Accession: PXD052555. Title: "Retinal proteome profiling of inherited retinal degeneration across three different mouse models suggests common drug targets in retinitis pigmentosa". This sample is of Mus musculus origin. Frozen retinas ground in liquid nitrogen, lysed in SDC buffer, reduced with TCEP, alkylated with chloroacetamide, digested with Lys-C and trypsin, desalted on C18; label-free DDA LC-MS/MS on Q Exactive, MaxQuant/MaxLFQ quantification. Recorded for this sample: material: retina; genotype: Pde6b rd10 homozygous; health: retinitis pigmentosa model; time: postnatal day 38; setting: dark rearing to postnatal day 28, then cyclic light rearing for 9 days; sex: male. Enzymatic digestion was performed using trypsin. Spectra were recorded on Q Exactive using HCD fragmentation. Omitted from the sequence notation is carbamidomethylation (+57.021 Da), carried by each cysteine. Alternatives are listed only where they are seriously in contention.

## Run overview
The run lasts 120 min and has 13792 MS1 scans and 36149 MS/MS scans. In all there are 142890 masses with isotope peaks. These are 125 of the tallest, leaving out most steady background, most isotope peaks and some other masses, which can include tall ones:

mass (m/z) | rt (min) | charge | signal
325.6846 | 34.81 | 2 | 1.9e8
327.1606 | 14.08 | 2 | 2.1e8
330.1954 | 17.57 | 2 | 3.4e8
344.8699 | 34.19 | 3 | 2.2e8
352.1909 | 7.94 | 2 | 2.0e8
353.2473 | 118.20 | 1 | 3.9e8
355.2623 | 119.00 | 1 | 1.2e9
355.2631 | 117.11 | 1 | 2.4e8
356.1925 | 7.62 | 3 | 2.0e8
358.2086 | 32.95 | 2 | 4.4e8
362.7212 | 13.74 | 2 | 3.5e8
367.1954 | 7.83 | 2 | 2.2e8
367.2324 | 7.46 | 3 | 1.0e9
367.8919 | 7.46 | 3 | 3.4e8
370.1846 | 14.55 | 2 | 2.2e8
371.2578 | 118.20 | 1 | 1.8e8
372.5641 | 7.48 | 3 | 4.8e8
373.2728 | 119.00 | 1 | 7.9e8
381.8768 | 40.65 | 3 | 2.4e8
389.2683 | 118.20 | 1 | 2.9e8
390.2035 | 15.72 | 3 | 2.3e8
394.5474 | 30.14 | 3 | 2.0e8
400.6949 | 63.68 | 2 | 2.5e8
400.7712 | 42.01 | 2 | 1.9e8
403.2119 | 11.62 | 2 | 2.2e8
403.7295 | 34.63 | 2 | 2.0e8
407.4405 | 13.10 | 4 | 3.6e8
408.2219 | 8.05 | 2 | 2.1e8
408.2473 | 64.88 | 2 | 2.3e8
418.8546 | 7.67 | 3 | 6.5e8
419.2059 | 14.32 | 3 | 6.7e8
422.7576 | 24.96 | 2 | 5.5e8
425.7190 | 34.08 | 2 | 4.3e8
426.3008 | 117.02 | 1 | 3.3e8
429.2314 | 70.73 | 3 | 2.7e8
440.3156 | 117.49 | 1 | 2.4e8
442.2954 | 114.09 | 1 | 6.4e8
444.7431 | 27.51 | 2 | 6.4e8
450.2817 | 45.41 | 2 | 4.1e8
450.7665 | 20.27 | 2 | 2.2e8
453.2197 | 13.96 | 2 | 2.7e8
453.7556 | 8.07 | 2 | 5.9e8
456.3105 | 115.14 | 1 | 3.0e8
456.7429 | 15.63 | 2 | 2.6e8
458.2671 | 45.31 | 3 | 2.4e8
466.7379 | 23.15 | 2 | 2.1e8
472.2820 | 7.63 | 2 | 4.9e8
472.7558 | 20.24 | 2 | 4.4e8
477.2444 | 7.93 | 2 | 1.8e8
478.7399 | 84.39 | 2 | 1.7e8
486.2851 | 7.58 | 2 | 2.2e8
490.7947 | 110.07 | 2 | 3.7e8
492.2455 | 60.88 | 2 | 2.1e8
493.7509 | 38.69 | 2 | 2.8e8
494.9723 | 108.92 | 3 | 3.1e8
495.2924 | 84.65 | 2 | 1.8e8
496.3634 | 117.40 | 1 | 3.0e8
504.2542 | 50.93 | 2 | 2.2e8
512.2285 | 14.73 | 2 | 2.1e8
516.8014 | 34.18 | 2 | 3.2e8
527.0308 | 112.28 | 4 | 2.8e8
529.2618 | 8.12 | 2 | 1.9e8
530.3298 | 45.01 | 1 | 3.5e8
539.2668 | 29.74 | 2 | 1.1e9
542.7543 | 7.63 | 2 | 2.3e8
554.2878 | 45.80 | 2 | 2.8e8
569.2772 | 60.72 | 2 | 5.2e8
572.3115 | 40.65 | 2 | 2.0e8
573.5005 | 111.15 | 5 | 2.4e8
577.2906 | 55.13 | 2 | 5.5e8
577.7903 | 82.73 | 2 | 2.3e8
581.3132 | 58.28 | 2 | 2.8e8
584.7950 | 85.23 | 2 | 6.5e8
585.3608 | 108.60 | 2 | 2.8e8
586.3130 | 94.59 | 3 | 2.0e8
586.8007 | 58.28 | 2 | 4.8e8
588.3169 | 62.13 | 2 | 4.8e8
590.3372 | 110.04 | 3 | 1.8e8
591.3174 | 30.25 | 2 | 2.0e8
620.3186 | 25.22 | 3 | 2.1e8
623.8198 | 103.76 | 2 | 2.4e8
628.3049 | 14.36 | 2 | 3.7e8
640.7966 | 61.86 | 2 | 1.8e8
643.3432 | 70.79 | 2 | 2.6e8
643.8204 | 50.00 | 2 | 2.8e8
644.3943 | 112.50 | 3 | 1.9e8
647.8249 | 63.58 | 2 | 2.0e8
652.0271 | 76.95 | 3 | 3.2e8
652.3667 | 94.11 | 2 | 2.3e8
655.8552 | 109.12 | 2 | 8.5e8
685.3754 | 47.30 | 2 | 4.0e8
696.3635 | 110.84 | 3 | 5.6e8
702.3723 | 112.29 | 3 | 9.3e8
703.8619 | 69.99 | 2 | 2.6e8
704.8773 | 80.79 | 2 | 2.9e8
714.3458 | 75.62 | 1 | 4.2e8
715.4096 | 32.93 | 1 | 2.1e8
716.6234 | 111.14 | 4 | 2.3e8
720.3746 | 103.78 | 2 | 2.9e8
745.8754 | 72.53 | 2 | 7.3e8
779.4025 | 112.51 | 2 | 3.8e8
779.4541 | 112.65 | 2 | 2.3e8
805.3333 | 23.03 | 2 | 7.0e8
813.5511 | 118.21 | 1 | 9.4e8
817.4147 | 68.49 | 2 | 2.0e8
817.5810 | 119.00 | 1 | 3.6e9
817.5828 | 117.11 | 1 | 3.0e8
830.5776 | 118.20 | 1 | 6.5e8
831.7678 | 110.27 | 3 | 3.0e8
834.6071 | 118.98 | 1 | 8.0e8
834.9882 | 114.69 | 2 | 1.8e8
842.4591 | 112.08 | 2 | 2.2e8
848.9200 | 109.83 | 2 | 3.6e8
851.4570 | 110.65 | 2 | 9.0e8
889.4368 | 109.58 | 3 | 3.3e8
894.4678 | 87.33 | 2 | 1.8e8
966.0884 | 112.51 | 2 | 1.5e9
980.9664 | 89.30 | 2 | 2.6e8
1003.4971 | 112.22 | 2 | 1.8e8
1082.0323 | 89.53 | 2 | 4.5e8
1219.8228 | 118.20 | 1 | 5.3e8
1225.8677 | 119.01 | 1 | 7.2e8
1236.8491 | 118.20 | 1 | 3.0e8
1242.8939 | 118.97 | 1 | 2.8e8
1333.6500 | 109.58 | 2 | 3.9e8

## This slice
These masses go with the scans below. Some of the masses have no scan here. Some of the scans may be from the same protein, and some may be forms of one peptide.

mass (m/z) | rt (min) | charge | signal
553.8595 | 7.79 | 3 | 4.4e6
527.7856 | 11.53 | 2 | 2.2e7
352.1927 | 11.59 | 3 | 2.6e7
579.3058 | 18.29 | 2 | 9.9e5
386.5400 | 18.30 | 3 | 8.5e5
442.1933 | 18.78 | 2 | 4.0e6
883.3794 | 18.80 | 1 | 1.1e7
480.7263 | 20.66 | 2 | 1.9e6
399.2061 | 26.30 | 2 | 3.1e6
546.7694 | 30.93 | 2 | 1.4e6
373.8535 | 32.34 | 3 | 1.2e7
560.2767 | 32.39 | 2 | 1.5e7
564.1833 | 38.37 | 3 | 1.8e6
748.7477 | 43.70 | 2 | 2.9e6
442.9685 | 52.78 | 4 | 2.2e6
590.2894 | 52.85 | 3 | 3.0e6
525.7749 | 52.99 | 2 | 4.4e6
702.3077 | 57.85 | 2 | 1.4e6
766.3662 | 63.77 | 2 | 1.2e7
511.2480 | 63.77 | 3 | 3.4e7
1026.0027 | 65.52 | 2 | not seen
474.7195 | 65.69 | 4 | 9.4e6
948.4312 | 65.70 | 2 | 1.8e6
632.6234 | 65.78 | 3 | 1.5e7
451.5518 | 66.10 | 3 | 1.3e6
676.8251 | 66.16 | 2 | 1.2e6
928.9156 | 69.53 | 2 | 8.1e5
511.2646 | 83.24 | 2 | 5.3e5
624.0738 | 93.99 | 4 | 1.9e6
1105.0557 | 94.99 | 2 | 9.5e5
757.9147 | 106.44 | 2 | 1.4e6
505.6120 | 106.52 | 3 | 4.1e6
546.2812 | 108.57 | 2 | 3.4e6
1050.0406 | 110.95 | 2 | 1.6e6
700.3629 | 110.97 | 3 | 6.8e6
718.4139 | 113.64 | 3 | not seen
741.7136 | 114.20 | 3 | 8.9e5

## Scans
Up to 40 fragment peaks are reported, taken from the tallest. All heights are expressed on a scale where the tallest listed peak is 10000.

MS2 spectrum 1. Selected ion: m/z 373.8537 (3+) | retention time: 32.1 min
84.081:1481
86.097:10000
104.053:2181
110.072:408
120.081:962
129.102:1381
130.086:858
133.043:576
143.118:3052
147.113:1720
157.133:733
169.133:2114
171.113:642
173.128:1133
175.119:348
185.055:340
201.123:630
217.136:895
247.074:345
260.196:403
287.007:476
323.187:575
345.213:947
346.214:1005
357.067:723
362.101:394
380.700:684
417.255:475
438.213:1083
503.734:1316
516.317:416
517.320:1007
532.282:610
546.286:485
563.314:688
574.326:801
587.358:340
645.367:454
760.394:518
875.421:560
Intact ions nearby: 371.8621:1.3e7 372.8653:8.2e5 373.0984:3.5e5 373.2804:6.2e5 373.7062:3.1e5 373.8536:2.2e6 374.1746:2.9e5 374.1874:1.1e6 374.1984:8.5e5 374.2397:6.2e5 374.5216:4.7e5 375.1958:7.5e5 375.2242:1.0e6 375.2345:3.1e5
Annotated peaks: y(1) +K = 147.113 | y(3) +RN = 417.255 | y(4) +D = 532.282 | y(5) +L = 645.367 | y(5)++ = 323.187 | y(6) +D = 760.394 | y(6)++ = 380.700 | y(7) +D = 875.421 | y(7)++ = 438.213 | y(8)++ +M = 503.734 | y(1)-H2O = 129.102 | y(1)-NH3 = 130.086 | a(2) = 217.136 | int. MD = 247.074 | int. MDD = 362.101 | immonium K-NH3 = 84.081 | immonium L/I = 86.097 | immonium M = 104.053
Call: LMDDLDRNK 99%
From: Protein S100-A6 (S100a6, P14069)

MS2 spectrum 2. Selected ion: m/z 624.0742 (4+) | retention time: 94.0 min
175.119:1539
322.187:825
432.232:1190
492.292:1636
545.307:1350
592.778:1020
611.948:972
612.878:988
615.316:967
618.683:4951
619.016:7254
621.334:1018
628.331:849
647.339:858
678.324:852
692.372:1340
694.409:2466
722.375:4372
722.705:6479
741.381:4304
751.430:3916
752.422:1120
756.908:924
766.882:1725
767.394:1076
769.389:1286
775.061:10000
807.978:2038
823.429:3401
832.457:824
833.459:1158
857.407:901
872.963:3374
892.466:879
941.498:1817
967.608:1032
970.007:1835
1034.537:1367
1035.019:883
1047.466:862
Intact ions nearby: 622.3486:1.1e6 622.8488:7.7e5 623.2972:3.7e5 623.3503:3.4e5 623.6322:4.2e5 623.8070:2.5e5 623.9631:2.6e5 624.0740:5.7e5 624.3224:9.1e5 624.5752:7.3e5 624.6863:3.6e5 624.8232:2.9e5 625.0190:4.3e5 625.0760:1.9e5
Annotated peaks: y(1) +R = 175.119 | y(2) +F = 322.187 | y(4) +AV = 492.292 | y(5) +E = 621.334 | y(6) +A = 692.372 | y(13)++ = 766.882 | y(14)++ +L = 823.429 | y(15)++ +V = 872.963 | y(16)++ +H = 941.498 | y(17)++ +G = 970.007 | y(18)++ +E = 1034.537 | y(19)+++ +P = 722.375 | y(20)+++ +G = 741.381 | y(21)+++ +T = 775.061 | y(19)+++ isotope = 722.705
Call: GITGPEGHVLSRPEELEAEAVFR 99%
From: Dihydropyrimidinase-related protein 3 (Dpysl3, Q62188)

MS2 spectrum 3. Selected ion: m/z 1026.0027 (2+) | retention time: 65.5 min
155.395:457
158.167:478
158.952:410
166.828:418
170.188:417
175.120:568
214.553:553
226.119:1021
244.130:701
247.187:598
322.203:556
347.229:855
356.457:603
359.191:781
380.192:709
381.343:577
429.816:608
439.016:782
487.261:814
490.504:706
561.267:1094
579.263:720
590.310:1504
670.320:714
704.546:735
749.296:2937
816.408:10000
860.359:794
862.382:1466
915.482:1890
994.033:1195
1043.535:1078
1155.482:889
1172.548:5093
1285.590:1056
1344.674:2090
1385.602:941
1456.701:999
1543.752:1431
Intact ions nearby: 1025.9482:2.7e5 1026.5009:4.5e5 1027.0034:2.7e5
Annotated peaks: y(3) +SIK = 347.229 | y(5) +NE = 590.310 | y(7) +PE = 816.408 | y(8) +V = 915.482 | y(9) +Q = 1043.535 | y(12) +SDV = 1344.674 | y(14) +AQ = 1543.752 | b(3) +GSV = 244.130 | b(3)-H2O = 226.119 | b(6)-H2O = 561.267
Call: GSVYTAQSDVQVPENESIK 90%
From: Junctional adhesion molecule A (F11r, O88792)

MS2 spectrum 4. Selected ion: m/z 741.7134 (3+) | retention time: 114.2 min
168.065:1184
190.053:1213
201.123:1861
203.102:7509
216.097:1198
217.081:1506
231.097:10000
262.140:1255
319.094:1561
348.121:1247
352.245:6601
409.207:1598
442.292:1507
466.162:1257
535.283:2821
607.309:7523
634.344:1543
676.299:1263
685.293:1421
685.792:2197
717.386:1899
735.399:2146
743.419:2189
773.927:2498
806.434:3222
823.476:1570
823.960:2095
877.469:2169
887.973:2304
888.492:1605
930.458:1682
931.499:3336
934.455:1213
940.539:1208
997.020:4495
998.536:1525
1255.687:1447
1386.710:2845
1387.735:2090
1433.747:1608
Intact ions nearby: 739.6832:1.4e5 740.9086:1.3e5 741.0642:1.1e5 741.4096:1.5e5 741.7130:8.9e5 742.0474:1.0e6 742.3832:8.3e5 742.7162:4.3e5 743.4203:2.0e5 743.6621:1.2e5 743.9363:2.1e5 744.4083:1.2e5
Annotated peaks: y(2) +DK = 262.140 | y(3) +F = 409.207 | y(5) +PT = 607.309 | y(12)++ = 717.386 | y(13)++ +L = 773.927 | y(16)++ +SEV = 931.499 | y(17)++ +M = 997.020 | b(2) +TE = 231.097 | a(2) = 203.102 | int. SE = 217.081 | int. EMS = 348.121
Call: TEMSEVLTEILRVDPTFDK 99%
From: Mitochondrial import inner membrane translocase subunit TIM44 (Timm44, O35857)

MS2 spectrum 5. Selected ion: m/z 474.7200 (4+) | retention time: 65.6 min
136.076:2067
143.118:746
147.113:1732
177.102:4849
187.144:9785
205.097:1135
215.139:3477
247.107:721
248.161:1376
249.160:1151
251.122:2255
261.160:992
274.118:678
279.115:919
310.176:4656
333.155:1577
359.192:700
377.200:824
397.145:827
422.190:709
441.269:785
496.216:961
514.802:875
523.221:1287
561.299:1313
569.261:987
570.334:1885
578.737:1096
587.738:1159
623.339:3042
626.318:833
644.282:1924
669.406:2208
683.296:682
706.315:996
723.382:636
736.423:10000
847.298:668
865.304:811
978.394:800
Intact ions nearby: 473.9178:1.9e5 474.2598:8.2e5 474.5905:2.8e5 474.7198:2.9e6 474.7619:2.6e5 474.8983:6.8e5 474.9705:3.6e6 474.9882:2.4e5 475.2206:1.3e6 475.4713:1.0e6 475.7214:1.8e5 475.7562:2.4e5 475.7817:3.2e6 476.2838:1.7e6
Annotated peaks: y(1) +K = 147.113 | y(2) +Y = 310.176 | y(5) +SGD = 569.261 | y(6) +H = 706.315 | y(7)++ +H = 422.190 | y(9)++ +SD = 523.221 | y(10)++ +E = 587.738 | y(11)++ +L = 644.282 | b(2) +GF = 205.097 | b(3) +Q = 333.155 | b(4) +Y = 496.216 | y(10)-H2O++ = 578.737 | a(2) = 177.102 | int. HSGD = 397.145 | immonium Y = 136.076
Call: GFQYILESDHHSGDYK 99%
From: Beta-crystallin A4 (Cryba4, Q9JJV0)

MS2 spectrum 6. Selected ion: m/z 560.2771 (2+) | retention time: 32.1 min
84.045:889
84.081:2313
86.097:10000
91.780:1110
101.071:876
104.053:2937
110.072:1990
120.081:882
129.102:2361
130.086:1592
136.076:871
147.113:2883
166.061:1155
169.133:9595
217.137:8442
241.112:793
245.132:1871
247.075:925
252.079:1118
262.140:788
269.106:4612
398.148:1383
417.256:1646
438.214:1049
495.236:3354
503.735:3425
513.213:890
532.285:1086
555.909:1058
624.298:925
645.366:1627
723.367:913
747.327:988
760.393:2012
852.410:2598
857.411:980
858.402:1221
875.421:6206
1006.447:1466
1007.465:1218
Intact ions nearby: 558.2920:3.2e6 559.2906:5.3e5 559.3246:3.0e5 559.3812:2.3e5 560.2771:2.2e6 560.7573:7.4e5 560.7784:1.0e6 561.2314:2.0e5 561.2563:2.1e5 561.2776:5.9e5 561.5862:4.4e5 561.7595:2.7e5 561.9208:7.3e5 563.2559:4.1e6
The same neutral mass as scan 1, at another charge and at about the same time. Shared peaks include that scan's y(1), y(3), y(4), y(5), y(6), y(7), y(7)++ and y(8)++.
Annotated peaks: y(1) +K = 147.113 | y(3) +RN = 417.256 | y(4) +D = 532.285 | y(5) +L = 645.366 | y(6) +D = 760.393 | y(7) +D = 875.421 | y(7)++ = 438.214 | y(8)++ +M = 503.735 | b(2) +LM = 245.132 | y(1)-H2O = 129.102 | y(1)-NH3 = 130.086 | y(7)-H2O = 857.411 | y(7)-NH3 = 858.402 | a(2) = 217.137 | int. MD = 247.075 | immonium K-NH3 = 84.081 | immonium L/I = 86.097 | immonium M = 104.053
Call: LMDDLDRNK 99%
From: Protein S100-A6 (S100a6, P14069)

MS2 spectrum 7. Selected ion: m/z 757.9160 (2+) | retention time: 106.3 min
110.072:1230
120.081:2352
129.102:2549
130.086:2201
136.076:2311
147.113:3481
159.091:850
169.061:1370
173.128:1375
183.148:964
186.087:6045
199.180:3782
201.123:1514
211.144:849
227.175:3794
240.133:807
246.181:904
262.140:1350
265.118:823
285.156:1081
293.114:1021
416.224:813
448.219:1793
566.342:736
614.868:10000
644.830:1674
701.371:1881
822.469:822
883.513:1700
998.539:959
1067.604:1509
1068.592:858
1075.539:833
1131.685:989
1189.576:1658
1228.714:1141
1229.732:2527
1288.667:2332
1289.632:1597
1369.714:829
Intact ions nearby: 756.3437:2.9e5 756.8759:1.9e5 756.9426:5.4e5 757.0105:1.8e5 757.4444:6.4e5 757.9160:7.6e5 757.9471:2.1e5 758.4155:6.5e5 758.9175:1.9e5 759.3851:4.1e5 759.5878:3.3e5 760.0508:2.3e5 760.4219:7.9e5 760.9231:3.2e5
Annotated peaks: y(1) +K = 147.113 | y(2) +D = 262.140 | y(3) +W = 448.219 | y(9) = 1189.576 | y(10)++ +V = 644.830 | y(11)++ +L = 701.371 | b(2) +IL = 227.175 | b(9) = 1067.604 | y(1)-H2O = 129.102 | y(1)-NH3 = 130.086 | b(7)-NH3 = 822.469 | a(2) = 199.180 | immonium W = 159.091
Call: ILVDLERLDWDK 99%
From: Glycogen phosphorylase, muscle form (Pygm, Q9WUB3)

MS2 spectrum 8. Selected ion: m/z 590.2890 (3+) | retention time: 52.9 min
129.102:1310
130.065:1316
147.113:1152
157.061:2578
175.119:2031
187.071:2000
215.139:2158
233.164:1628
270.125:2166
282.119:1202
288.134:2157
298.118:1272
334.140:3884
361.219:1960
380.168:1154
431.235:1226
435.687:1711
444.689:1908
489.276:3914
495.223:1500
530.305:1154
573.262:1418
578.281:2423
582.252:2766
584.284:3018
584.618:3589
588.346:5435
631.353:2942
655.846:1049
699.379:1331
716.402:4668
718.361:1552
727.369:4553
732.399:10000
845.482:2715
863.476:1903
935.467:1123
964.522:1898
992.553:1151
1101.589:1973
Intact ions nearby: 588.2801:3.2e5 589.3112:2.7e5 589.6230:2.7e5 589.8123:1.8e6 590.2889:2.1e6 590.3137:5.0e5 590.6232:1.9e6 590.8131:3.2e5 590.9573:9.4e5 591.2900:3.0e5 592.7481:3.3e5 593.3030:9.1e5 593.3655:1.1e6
Annotated peaks: y(1) +R = 175.119 | y(3) +SV = 361.219 | y(4) +Q = 489.276 | y(5) +V = 588.346 | y(6) +Q = 716.402 | y(7) +F = 863.476 | y(8) +T = 964.522 | y(9) +H = 1101.589 | y(13)++ = 727.369 | y(6)-NH3 = 699.379 | y(13)-H2O++ = 718.361 | b(2)-H2O = 298.118 | b(8)-H2O++ = 444.689 | b(10)-H2O++ = 582.252 | a(2) = 288.134 | parent-H2O+++ = 584.284 | parent-NH3+++ = 584.618 | int. GSH = 282.119
Call: EWGSHAHTFQVQSVR 99%
From: Beta-crystallin A4 (Cryba4, Q9JJV0)

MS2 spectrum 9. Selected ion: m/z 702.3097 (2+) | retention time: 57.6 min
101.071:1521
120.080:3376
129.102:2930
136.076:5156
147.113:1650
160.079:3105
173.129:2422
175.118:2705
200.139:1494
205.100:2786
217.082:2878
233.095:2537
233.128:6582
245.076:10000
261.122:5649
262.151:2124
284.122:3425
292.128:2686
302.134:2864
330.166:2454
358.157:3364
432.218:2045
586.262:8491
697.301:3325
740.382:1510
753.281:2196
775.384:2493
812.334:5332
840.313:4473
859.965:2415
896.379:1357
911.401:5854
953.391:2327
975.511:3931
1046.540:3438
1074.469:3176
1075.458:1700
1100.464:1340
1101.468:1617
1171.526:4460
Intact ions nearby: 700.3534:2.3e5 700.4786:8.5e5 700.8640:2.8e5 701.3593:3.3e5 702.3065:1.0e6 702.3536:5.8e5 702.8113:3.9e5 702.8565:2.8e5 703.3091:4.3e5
Annotated peaks: y(1) +R = 175.118 | y(5) = 697.301 | y(6) +D = 812.334 | y(7) +V = 911.401 | y(8) +Y = 1074.469 | y(9) +P = 1171.526 | y(9)++ = 586.262 | b(2) +MT = 233.095 | a(2) = 205.100 | immonium Q = 101.071 | immonium Y = 136.076
Call: MTPYVDCYAQR 99%
From: Cytochrome c oxidase subunit 4 isoform 2, mitochondrial (Cox4i2, Q91W29)

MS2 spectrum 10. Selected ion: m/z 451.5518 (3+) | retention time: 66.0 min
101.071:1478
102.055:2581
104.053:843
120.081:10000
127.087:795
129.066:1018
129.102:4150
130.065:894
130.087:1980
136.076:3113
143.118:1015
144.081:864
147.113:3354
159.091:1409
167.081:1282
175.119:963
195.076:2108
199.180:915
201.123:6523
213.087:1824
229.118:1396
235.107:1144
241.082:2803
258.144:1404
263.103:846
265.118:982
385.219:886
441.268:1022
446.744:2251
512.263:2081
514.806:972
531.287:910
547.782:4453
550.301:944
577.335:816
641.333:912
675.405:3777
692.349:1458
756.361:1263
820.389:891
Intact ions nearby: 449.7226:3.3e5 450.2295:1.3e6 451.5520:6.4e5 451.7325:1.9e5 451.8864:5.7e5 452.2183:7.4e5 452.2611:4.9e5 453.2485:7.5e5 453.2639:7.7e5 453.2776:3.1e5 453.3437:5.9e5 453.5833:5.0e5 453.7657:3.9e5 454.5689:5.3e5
Annotated peaks: y(1) +K = 147.113 | y(4) +FQQ = 550.301 | y(6)++ +RW = 446.744 | y(7)++ +M = 512.263 | y(8)++ +A = 547.782 | y(1)-H2O = 129.102 | y(1)-NH3 = 130.087 | y(2)-NH3 = 258.144 | y(3)-H2O = 385.219 | b(2)-H2O = 241.082 | a(1) = 102.055 | immonium Q = 101.071 | immonium M = 104.053 | immonium F = 120.081 | immonium W = 159.091
Call: EEAMRWFQQK 99%
From: Large ribosomal subunit protein uL5 (Rpl11, Q9CXW4)

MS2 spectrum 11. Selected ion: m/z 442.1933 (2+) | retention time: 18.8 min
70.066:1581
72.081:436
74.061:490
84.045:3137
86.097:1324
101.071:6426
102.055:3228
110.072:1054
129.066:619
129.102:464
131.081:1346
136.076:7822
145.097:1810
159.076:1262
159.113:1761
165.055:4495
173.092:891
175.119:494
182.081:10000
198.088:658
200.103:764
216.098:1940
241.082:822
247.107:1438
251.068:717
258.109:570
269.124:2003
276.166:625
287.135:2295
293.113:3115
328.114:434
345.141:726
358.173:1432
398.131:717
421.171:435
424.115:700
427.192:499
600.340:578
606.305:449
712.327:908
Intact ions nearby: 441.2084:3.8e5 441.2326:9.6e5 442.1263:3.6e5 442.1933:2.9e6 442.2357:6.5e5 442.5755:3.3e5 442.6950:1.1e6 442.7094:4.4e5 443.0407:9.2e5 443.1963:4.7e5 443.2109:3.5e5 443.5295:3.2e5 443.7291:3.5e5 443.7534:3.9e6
Annotated peaks: y(1) +Y = 182.081 | b(2) +AS = 159.076 | b(3) +Q = 287.135 | b(4) +A = 358.173 | y(2)-H2O = 293.113 | y(3)-H2O = 421.171 | b(3)-H2O = 269.124 | b(5)-H2O = 427.192 | a(2) = 131.081 | int. SQ-H2O = 198.088 | int. QA = 200.103 | int. SQ = 216.098 | int. QE = 258.109 | int. SQE = 345.141 | immonium E-H2O = 84.045 | immonium Q = 101.071 | immonium E = 102.055 | immonium Y = 136.076
Call: ASQASQEY 99%
From: Histone H2AX (H2ax, P27661)

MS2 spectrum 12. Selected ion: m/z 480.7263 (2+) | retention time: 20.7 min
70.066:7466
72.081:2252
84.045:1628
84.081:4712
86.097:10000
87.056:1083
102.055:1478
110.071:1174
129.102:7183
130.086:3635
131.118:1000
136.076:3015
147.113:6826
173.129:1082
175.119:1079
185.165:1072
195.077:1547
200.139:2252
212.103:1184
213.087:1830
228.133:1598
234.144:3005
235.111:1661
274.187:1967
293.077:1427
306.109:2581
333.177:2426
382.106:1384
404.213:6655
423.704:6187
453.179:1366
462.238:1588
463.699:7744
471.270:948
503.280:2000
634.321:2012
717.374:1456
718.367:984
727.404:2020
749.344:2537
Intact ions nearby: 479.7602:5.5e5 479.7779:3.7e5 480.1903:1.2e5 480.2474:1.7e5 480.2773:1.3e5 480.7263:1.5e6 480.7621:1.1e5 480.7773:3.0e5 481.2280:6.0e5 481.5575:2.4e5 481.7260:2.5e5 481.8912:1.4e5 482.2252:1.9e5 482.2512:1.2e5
Annotated peaks: y(1) +K = 147.113 | y(3) +GE = 333.177 | y(4) +A = 404.213 | y(5) +V = 503.280 | y(6) +M = 634.321 | y(7) +D = 749.344 | y(8)++ +P = 423.704 | b(2) +NP = 212.103 | y(1)-H2O = 129.102 | y(1)-NH3 = 130.086 | b(2)-NH3 = 195.077 | a(1) = 87.056 | int. PD = 213.087 | int. VAG = 228.133 | immonium P = 70.066 | immonium V = 72.081 | immonium E-H2O = 84.045 | immonium K-NH3 = 84.081 | immonium E = 102.055
Call: NPDMVAGEK 99%
From: Eukaryotic translation initiation factor 2 subunit 2 (Eif2s2, Q99L45)

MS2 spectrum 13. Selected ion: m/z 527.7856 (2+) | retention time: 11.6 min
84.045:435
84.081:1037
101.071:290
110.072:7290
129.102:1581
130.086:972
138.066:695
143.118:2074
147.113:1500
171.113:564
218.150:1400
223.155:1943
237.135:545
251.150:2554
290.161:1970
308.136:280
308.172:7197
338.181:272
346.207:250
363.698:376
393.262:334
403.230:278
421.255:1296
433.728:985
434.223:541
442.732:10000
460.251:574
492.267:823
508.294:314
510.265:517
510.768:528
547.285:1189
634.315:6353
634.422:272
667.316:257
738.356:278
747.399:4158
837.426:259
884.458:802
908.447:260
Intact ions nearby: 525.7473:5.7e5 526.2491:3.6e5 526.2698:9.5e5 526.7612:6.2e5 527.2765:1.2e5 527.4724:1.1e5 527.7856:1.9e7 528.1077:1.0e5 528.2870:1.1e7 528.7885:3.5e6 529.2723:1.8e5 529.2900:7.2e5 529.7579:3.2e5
Annotated peaks: y(1) +K = 147.113 | y(2) +A = 218.150 | y(3) +Q = 346.207 | y(4) +G = 403.230 | y(5) +G = 460.251 | y(6) +S = 547.285 | y(7) +S = 634.315 | y(8) +L = 747.399 | y(9) +H = 884.458 | y(9)++ = 442.732 | y(10)++ +V = 492.267 | b(2) +AV = 171.113 | b(3) +H = 308.172 | b(4) +L = 421.255 | b(9) = 837.426 | y(1)-H2O = 129.102 | y(1)-NH3 = 130.086 | y(9)-H2O++ = 433.728 | y(9)-NH3++ = 434.223 | b(3)-H2O = 290.161 | a(2) = 143.118 | a(4) = 393.262 | int. HL-CO = 223.155 | int. VH = 237.135 | int. HL = 251.150 | int. HLS = 338.181 | immonium Q-NH3 = 84.045 | immonium K-NH3 = 84.081 | immonium Q = 101.071 | immonium H = 110.072
Call: AVHLSSGGQAK 99%
From: Gamma-crystallin S (Crygs, O35486)

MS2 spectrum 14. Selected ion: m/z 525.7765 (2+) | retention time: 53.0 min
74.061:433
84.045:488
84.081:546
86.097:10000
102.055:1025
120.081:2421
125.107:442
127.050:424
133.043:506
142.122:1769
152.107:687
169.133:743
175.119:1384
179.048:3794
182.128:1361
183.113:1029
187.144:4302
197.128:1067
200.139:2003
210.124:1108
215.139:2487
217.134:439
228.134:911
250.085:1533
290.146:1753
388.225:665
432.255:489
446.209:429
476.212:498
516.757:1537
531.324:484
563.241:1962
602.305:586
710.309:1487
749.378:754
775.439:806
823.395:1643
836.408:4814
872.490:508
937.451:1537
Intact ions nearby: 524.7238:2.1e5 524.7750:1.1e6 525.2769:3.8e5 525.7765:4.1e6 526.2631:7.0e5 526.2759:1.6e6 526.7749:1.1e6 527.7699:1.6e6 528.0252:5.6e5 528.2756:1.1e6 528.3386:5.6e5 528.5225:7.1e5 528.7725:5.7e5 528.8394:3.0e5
Annotated peaks: y(1) +C = 179.048 | y(2) +A = 250.085 | y(4) +PV = 446.209 | y(5) +R = 602.305 | y(6) +F = 749.378 | y(7) +S = 836.408 | y(8) +T = 937.451 | b(2) +LT = 215.139 | b(8) = 872.490 | b(2)-H2O = 197.128 | a(2) = 187.144 | immonium T = 74.061 | immonium L/I = 86.097 | immonium F = 120.081 | immonium C(cam) = 133.043
Call: LTSFRPVAC 90%
From: Beta-crystallin A4 (Cryba4, Q9JJV0)

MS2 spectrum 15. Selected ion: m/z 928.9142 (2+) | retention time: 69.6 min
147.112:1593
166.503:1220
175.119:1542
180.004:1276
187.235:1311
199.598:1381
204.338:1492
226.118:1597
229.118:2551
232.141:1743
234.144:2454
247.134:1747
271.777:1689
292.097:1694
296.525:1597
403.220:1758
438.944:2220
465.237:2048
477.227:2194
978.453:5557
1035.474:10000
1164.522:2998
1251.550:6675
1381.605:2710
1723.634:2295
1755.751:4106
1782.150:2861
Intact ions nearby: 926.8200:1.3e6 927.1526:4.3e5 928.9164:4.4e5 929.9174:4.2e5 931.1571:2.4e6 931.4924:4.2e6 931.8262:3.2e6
Annotated peaks: y(1) +K = 147.112 | y(2) +S = 234.144 | y(9) = 978.453 | y(10) +G = 1035.474 | y(11) +E = 1164.522 | y(12) +S = 1251.550 | b(2) +LD = 229.118
Call: LDFTESEGPCSSEALSK 99%
From: Eukaryotic translation initiation factor 4 gamma 3 (Eif4g3, Q80XI3)

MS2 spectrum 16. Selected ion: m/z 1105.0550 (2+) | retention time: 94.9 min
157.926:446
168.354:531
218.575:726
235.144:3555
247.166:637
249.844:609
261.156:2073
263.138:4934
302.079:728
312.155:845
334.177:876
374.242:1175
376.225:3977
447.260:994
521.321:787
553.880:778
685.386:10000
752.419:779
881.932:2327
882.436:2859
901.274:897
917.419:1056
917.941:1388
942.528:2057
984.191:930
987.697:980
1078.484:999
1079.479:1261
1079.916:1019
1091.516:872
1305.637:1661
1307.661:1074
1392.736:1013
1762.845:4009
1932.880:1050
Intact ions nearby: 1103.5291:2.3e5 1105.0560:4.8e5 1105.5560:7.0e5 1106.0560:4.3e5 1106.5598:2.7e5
Annotated peaks: y(2) +NK = 261.156 | y(3) +I = 374.242 | y(6) +PVD = 685.386 | y(9) +GSI = 942.528 | y(17) = 1762.845 | y(17)++ = 881.932 | b(2) +VY = 263.138 | b(3) +L = 376.225 | b(4) +A = 447.260 | a(2) = 235.144 | int. PVD = 312.155 | y(17)++ isotope = 882.436
Call: VYLAPDGTSAEYGSIPVDINK 90%
From: Plexin-B2 (Plxnb2, B2RXS4)

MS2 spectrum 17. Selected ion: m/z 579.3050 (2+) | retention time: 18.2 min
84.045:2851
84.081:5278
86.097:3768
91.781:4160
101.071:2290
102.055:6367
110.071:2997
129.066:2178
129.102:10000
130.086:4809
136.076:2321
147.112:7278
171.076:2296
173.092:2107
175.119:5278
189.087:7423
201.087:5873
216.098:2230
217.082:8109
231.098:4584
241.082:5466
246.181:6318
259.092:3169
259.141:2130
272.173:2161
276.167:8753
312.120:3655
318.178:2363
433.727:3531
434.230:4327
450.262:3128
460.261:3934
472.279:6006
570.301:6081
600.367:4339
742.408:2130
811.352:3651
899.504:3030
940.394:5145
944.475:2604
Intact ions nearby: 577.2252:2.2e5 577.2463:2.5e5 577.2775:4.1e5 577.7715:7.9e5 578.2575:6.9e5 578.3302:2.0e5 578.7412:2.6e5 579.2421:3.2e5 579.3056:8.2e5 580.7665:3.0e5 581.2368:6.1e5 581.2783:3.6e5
Annotated peaks: y(1) +K = 147.112 | y(2) +V = 246.181 | y(4) +PE = 472.279 | y(5) +K = 600.367 | y(8) +AEV = 899.504 | y(8)++ = 450.262 | b(2) +EE = 259.092 | y(1)-H2O = 129.102 | y(1)-NH3 = 130.086 | b(2)-H2O = 241.082 | b(3)-H2O = 312.120 | a(1) = 102.055 | a(2) = 231.098 | parent-H2O++ = 570.301 | immonium E-H2O = 84.045 | immonium K-NH3 = 84.081
Call: EEAEVKPEVK 99%
From: Eukaryotic translation initiation factor 3 subunit J-A (Eif3j1, Q3UGC7) (or a close relative)

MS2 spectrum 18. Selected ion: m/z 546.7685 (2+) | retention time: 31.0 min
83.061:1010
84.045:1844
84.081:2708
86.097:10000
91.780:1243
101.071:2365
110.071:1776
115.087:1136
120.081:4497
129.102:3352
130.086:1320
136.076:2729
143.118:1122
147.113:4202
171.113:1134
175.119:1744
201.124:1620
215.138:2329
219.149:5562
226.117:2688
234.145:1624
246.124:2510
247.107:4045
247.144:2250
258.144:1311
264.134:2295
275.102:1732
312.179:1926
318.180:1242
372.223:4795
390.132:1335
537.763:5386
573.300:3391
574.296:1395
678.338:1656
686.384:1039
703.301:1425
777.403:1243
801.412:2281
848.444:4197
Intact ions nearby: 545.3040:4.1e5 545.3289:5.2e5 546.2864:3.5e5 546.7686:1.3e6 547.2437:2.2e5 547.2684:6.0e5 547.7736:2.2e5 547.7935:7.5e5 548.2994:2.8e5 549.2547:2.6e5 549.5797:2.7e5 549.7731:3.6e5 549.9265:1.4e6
Annotated peaks: y(1) +K = 147.113 | y(3) +PQ = 372.223 | y(5) +SN = 573.300 | y(6) +I = 686.384 | y(7) +D = 801.412 | y(1)-H2O = 129.102 | y(1)-NH3 = 130.086 | y(2)-NH3 = 258.144 | b(2)-NH3 = 275.102 | b(3)-NH3 = 390.132 | b(6)-H2O = 703.301 | a(1) = 101.071 | a(2) = 264.134 | parent-H2O++ = 537.763 | int. IS = 201.124 | int. PQ = 226.117 | immonium Q-NH3 = 84.045 | immonium K-NH3 = 84.081 | immonium L/I = 86.097 | immonium Y = 136.076
Call: QYDISNPQK 99%
From: Methanethiol oxidase (Selenbp1, P17563) (or a close relative)

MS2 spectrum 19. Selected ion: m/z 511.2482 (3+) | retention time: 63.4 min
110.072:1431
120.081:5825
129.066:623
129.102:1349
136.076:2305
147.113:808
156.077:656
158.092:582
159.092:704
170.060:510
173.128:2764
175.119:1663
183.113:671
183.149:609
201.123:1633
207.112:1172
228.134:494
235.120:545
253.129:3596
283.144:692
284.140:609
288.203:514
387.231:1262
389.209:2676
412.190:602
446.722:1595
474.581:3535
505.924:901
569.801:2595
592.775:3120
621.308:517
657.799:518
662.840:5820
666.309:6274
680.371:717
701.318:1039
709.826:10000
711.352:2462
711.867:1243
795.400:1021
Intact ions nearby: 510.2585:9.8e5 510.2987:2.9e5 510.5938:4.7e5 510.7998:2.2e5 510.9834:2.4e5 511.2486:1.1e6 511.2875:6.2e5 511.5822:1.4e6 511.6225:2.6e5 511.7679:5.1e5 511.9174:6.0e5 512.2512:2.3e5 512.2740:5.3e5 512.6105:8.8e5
Annotated peaks: y(1) +R = 175.119 | y(5) = 621.308 | y(6)++ +R = 389.209 | y(7)++ +D = 446.722 | y(9)++ +YE = 592.775 | y(10)++ +F = 666.309 | y(11)++ +S = 709.826 | b(2) +IS = 201.123 | y(1)-NH3 = 158.092 | y(10)-NH3++ = 657.799 | y(11)-NH3++ = 701.318 | b(2)-H2O = 183.113 | a(2) = 173.128 | immonium F = 120.081 | immonium Y = 136.076
Call: ISFYEDRNFQGR 99%
From: Gamma-crystallin S (Crygs, O35486)

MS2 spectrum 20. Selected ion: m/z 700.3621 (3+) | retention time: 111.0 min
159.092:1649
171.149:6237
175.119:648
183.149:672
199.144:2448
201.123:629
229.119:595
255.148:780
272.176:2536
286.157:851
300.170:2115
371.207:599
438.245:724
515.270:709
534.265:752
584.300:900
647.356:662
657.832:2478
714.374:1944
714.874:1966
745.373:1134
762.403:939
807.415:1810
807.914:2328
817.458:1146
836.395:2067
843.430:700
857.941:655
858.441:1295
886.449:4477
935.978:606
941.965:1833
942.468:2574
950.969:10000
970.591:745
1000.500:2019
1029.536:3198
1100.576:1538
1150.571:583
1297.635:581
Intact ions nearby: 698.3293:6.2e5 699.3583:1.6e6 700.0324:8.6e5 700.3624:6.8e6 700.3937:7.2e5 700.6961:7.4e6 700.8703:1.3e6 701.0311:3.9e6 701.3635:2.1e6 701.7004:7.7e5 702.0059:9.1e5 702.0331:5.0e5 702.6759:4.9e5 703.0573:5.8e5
Annotated peaks: y(1) +R = 175.119 | y(6) = 762.403 | y(7)++ +L = 438.245 | y(9)++ +YE = 584.300 | y(10)++ +F = 657.832 | y(11)++ +I = 714.374 | y(12)++ +W = 807.415 | y(13)++ +T = 857.941 | y(14)++ +G = 886.449 | y(15)++ +E = 950.969 | y(16)++ +V = 1000.500 | b(2) +VV = 199.144 | y(6)-NH3 = 745.373 | y(9)-NH3 = 1150.571 | y(10)-NH3 = 1297.635 | y(15)-H2O++ = 941.965 | a(2) = 171.149 | int. VE-CO = 201.123 | int. VE = 229.119 | int. WI-CO = 272.176 | int. WI = 300.170 | immonium W = 159.092 | y(11)++ isotope = 714.874 | y(12)++ isotope = 807.914 | y(13)++ isotope = 858.441 | y(15)-H2O++ isotope = 942.468
Call: VVEGTWIFYELPNYRGR 99%
From: Gamma-crystallin S (Crygs, O35486)

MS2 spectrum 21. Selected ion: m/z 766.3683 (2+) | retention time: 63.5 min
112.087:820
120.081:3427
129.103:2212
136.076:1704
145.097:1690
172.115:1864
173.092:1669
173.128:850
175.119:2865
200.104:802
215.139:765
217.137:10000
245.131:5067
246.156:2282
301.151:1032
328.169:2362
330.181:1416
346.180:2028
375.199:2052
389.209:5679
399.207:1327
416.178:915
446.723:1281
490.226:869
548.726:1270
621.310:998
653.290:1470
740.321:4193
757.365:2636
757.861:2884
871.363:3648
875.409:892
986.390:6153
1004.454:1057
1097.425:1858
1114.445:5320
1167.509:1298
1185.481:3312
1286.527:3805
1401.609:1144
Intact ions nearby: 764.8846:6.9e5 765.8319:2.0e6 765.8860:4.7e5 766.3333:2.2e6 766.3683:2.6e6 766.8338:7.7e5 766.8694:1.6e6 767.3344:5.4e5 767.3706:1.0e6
The same neutral mass as scan 19, at another charge and at about the same time. The peaks in common include scan 19's y(1), y(5), y(6)++ and y(7)++.
Annotated peaks: y(1) +R = 175.119 | y(5) = 621.310 | y(6)++ +R = 389.209 | y(7)++ +D = 446.723 | y(7)-NH3 = 875.409 | y(8)-NH3 = 1004.454 | y(9)-NH3 = 1167.509 | y(11)-NH3 = 1401.609 | b(3)-H2O = 330.181 | a(2) = 173.128 | parent-H2O++ = 757.365 | parent-NH3++ = 757.861 | immonium R-NH3 = 112.087 | immonium F = 120.081 | immonium Y = 136.076
Call: ISFYEDRNFQGR 90%
From: Gamma-crystallin S (Crygs, O35486)
Looks chimeric with: MLTAQDMSYDEAR, charge 2, m/z 765.83; its peaks: b(2) = 245.131 | y(2) = 246.156 | b(3) = 346.180 | y(3) = 375.199 | y(4) = 490.226 | y(5) = 653.290 | y(6) = 740.321 | y(7) = 871.363 | y(8) = 986.390 | y(9) = 1114.445 | y(10) = 1185.481 | y(11) = 1286.527

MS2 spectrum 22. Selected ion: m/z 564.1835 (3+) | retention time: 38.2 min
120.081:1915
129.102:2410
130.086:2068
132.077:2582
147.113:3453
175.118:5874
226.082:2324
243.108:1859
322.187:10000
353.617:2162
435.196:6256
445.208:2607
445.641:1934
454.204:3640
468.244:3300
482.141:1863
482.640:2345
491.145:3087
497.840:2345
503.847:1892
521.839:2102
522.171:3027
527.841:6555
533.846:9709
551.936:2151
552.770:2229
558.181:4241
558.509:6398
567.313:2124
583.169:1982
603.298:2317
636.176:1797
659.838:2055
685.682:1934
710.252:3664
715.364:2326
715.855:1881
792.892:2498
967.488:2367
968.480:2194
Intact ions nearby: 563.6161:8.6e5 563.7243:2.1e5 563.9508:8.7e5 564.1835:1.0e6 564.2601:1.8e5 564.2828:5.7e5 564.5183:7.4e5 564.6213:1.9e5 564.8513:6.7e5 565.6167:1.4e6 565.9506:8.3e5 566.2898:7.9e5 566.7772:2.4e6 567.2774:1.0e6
Annotated peaks: y(1) +R = 175.118 | y(2) +F = 322.187 | y(5)++ +CAD[Cation:Ca] = 353.617 | y(7)++ +CD = 491.145 | b(3) +RYD = 435.196 | b(5) +CD = 710.252 | y(7)-H2O++ = 482.141 | parent-H2O+++ = 558.181 | parent-NH3+++ = 558.509 | immonium F = 120.081
Call: RYDCDCDCADFR with a calcium ion in place of two protons (+37.947 Da); the site is not settled 40%
From: Gamma-crystallin S (Crygs, O35486), if the peptide is right

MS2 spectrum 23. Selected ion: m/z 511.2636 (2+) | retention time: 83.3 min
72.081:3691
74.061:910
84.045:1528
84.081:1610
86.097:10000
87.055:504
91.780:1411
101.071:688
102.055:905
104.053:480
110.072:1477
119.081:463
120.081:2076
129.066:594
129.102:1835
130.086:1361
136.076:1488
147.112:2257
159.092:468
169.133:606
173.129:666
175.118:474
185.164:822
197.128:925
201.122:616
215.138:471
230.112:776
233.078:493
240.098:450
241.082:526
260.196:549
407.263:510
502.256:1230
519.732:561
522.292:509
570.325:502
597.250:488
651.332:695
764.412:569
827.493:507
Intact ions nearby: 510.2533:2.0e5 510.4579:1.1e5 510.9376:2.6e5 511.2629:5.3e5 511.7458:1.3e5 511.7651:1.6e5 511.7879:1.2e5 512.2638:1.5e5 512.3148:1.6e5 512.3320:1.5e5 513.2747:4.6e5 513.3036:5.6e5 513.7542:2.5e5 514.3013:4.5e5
Annotated peaks: y(1) +K = 147.112 | y(2) +L = 260.196 | y(3) +F = 407.263 | y(4) +D = 522.292 | y(5) +E = 651.332 | y(6) +L = 764.412 | y(1)-H2O = 129.102 | y(1)-NH3 = 130.086 | b(2)-H2O = 240.098 | b(2)-NH3 = 241.082 | b(5)-H2O = 597.250 | a(1) = 101.071 | a(2) = 230.112 | parent-H2O++ = 502.256 | immonium E-H2O = 84.045 | immonium K-NH3 = 84.081 | immonium L/I = 86.097 | immonium E = 102.055 | immonium F = 120.081
Call: QELEDFLK 99%
From: Rab GTPase-binding effector protein 1 (Rabep1, O35551)

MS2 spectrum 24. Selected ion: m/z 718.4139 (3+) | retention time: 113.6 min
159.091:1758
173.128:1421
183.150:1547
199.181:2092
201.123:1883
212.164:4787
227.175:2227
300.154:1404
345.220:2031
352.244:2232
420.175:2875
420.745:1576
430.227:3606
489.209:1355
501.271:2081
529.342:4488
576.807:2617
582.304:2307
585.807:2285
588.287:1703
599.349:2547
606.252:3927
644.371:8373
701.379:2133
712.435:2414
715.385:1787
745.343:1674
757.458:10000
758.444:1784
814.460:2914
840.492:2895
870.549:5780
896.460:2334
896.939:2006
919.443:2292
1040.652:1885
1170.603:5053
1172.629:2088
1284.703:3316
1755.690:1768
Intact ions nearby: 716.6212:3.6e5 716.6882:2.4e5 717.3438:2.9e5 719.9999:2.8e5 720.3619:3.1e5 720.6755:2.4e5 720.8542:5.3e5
Annotated peaks: y(3) +VAR = 345.220 | y(5) +AL = 529.342 | y(6) +D = 644.371 | y(7) +L = 757.458 | y(8) +L = 870.549 | y(10) +GL = 1040.652 | b(5) = 599.349 | b(6) +L = 712.435 | b(7) +Q = 840.492 | b(7)++ = 420.745 | b(11) = 1170.603 | b(11)++ = 585.807 | b(11)-H2O++ = 576.807 | int. LL-CO = 199.181 | int. LL = 227.175 | int. LDA = 300.154
Call: RLVETLQADSGLLLDALVAR 99%
From: Nucleolar protein 3 (Nol3, Q9D1X0)

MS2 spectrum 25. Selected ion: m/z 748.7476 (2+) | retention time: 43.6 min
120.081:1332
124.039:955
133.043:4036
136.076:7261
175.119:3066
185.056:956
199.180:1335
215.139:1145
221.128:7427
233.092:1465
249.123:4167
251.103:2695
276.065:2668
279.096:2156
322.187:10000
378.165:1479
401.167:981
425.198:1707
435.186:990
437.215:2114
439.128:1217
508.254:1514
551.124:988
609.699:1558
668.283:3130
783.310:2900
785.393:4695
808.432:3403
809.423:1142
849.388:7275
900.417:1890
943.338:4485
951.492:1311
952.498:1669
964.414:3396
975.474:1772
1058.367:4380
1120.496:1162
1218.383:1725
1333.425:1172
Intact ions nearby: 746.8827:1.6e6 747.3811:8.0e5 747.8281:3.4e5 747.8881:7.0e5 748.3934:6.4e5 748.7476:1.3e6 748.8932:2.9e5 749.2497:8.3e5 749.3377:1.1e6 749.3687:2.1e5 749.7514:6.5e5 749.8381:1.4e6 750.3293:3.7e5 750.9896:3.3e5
Annotated peaks: y(1) +R = 175.119 | y(2) +F = 322.187 | y(3) +D = 437.215 | y(4) +A = 508.254 | y(5) +C = 668.283 | y(6) +D = 783.310 | y(7) +C = 943.338 | y(8) +D = 1058.367 | y(9)++ +C = 609.699 | y(10) +D = 1333.425 | b(2) +YD = 279.096 | b(3) +C = 439.128 | a(2) = 251.103 | int. DC = 276.065 | int. DCDC = 551.124 | immonium F = 120.081 | immonium C(cam) = 133.043 | immonium Y = 136.076
Call: YDCDCDCADFR 99%
From: Gamma-crystallin S (Crygs, O35486)
Looks chimeric with: TFEGVDPQNTSM[Oxidation]R, charge 2, m/z 749.34; its peaks: b(2) = 249.123 | b(3) = 378.165 | b(4) = 435.186 | y(7) = 849.388 | y(8) = 964.414

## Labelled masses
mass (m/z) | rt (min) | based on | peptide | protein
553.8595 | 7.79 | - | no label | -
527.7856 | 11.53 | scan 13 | AVHLSSGGQAK | Crygs
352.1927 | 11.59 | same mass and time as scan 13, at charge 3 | AVHLSSGGQAK | Crygs
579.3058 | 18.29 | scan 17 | EEAEVKPEVK | Eif3j1 (or a close relative)
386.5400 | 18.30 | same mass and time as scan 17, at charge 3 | EEAEVKPEVK | Eif3j1 (or a close relative)
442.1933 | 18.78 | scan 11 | ASQASQEY | H2ax
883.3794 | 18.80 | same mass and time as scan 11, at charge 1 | ASQASQEY | H2ax
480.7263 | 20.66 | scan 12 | NPDMVAGEK | Eif2s2
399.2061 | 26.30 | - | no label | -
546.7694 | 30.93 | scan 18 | QYDISNPQK | Selenbp1 (or a close relative)
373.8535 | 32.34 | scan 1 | LMDDLDRNK | S100a6
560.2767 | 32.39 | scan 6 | LMDDLDRNK | S100a6
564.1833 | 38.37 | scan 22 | RYDCDCDCADFR and a calcium ion in place of two protons (+37.947 Da), position not fixed by the fragments (only a guess) | Crygs, if the peptide is right
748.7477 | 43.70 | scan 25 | YDCDCDCADFR | Crygs
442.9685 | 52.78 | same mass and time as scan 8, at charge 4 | EWGSHAHTFQVQSVR | Cryba4
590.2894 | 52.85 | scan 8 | EWGSHAHTFQVQSVR | Cryba4
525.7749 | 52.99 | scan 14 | LTSFRPVAC | Cryba4
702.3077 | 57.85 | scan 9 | MTPYVDCYAQR | Cox4i2
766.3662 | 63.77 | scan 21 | ISFYEDRNFQGR | Crygs
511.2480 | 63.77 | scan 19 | ISFYEDRNFQGR | Crygs
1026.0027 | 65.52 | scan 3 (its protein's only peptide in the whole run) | GSVYTAQSDVQVPENESIK | F11r (rests on one peptide)
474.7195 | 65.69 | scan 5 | GFQYILESDHHSGDYK | Cryba4
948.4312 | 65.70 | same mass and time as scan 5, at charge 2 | GFQYILESDHHSGDYK | Cryba4
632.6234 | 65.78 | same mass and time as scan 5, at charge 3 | GFQYILESDHHSGDYK | Cryba4
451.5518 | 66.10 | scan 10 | EEAMRWFQQK | Rpl11
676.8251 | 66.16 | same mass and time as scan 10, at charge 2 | EEAMRWFQQK | Rpl11
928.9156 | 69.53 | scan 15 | LDFTESEGPCSSEALSK | Eif4g3
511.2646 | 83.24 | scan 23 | QELEDFLK | Rabep1
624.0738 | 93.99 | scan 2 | GITGPEGHVLSRPEELEAEAVFR | Dpysl3
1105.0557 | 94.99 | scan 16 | VYLAPDGTSAEYGSIPVDINK | Plxnb2
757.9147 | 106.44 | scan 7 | ILVDLERLDWDK | Pygm
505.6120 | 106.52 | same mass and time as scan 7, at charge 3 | ILVDLERLDWDK | Pygm
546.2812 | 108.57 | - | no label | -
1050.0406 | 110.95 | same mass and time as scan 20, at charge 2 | VVEGTWIFYELPNYRGR | Crygs
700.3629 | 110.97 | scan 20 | VVEGTWIFYELPNYRGR | Crygs
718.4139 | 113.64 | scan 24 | RLVETLQADSGLLLDALVAR | Nol3
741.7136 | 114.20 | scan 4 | TEMSEVLTEILRVDPTFDK | Timm44

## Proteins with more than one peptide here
- Scans 5, 8 and 14: 3 peptides of Beta-crystallin A4 (Cryba4, Q9JJV0). These scans cover residues 91-99, 159-174 and 178-192 of its 196 residues.
- Scans 13, 19, 20, 21 and 25: 4 peptides of Gamma-crystallin S (Crygs, O35486). These scans cover residues 8-19, 21-31, 85-95 and 132-148 of its 178 residues. Scan 22 may belong here too.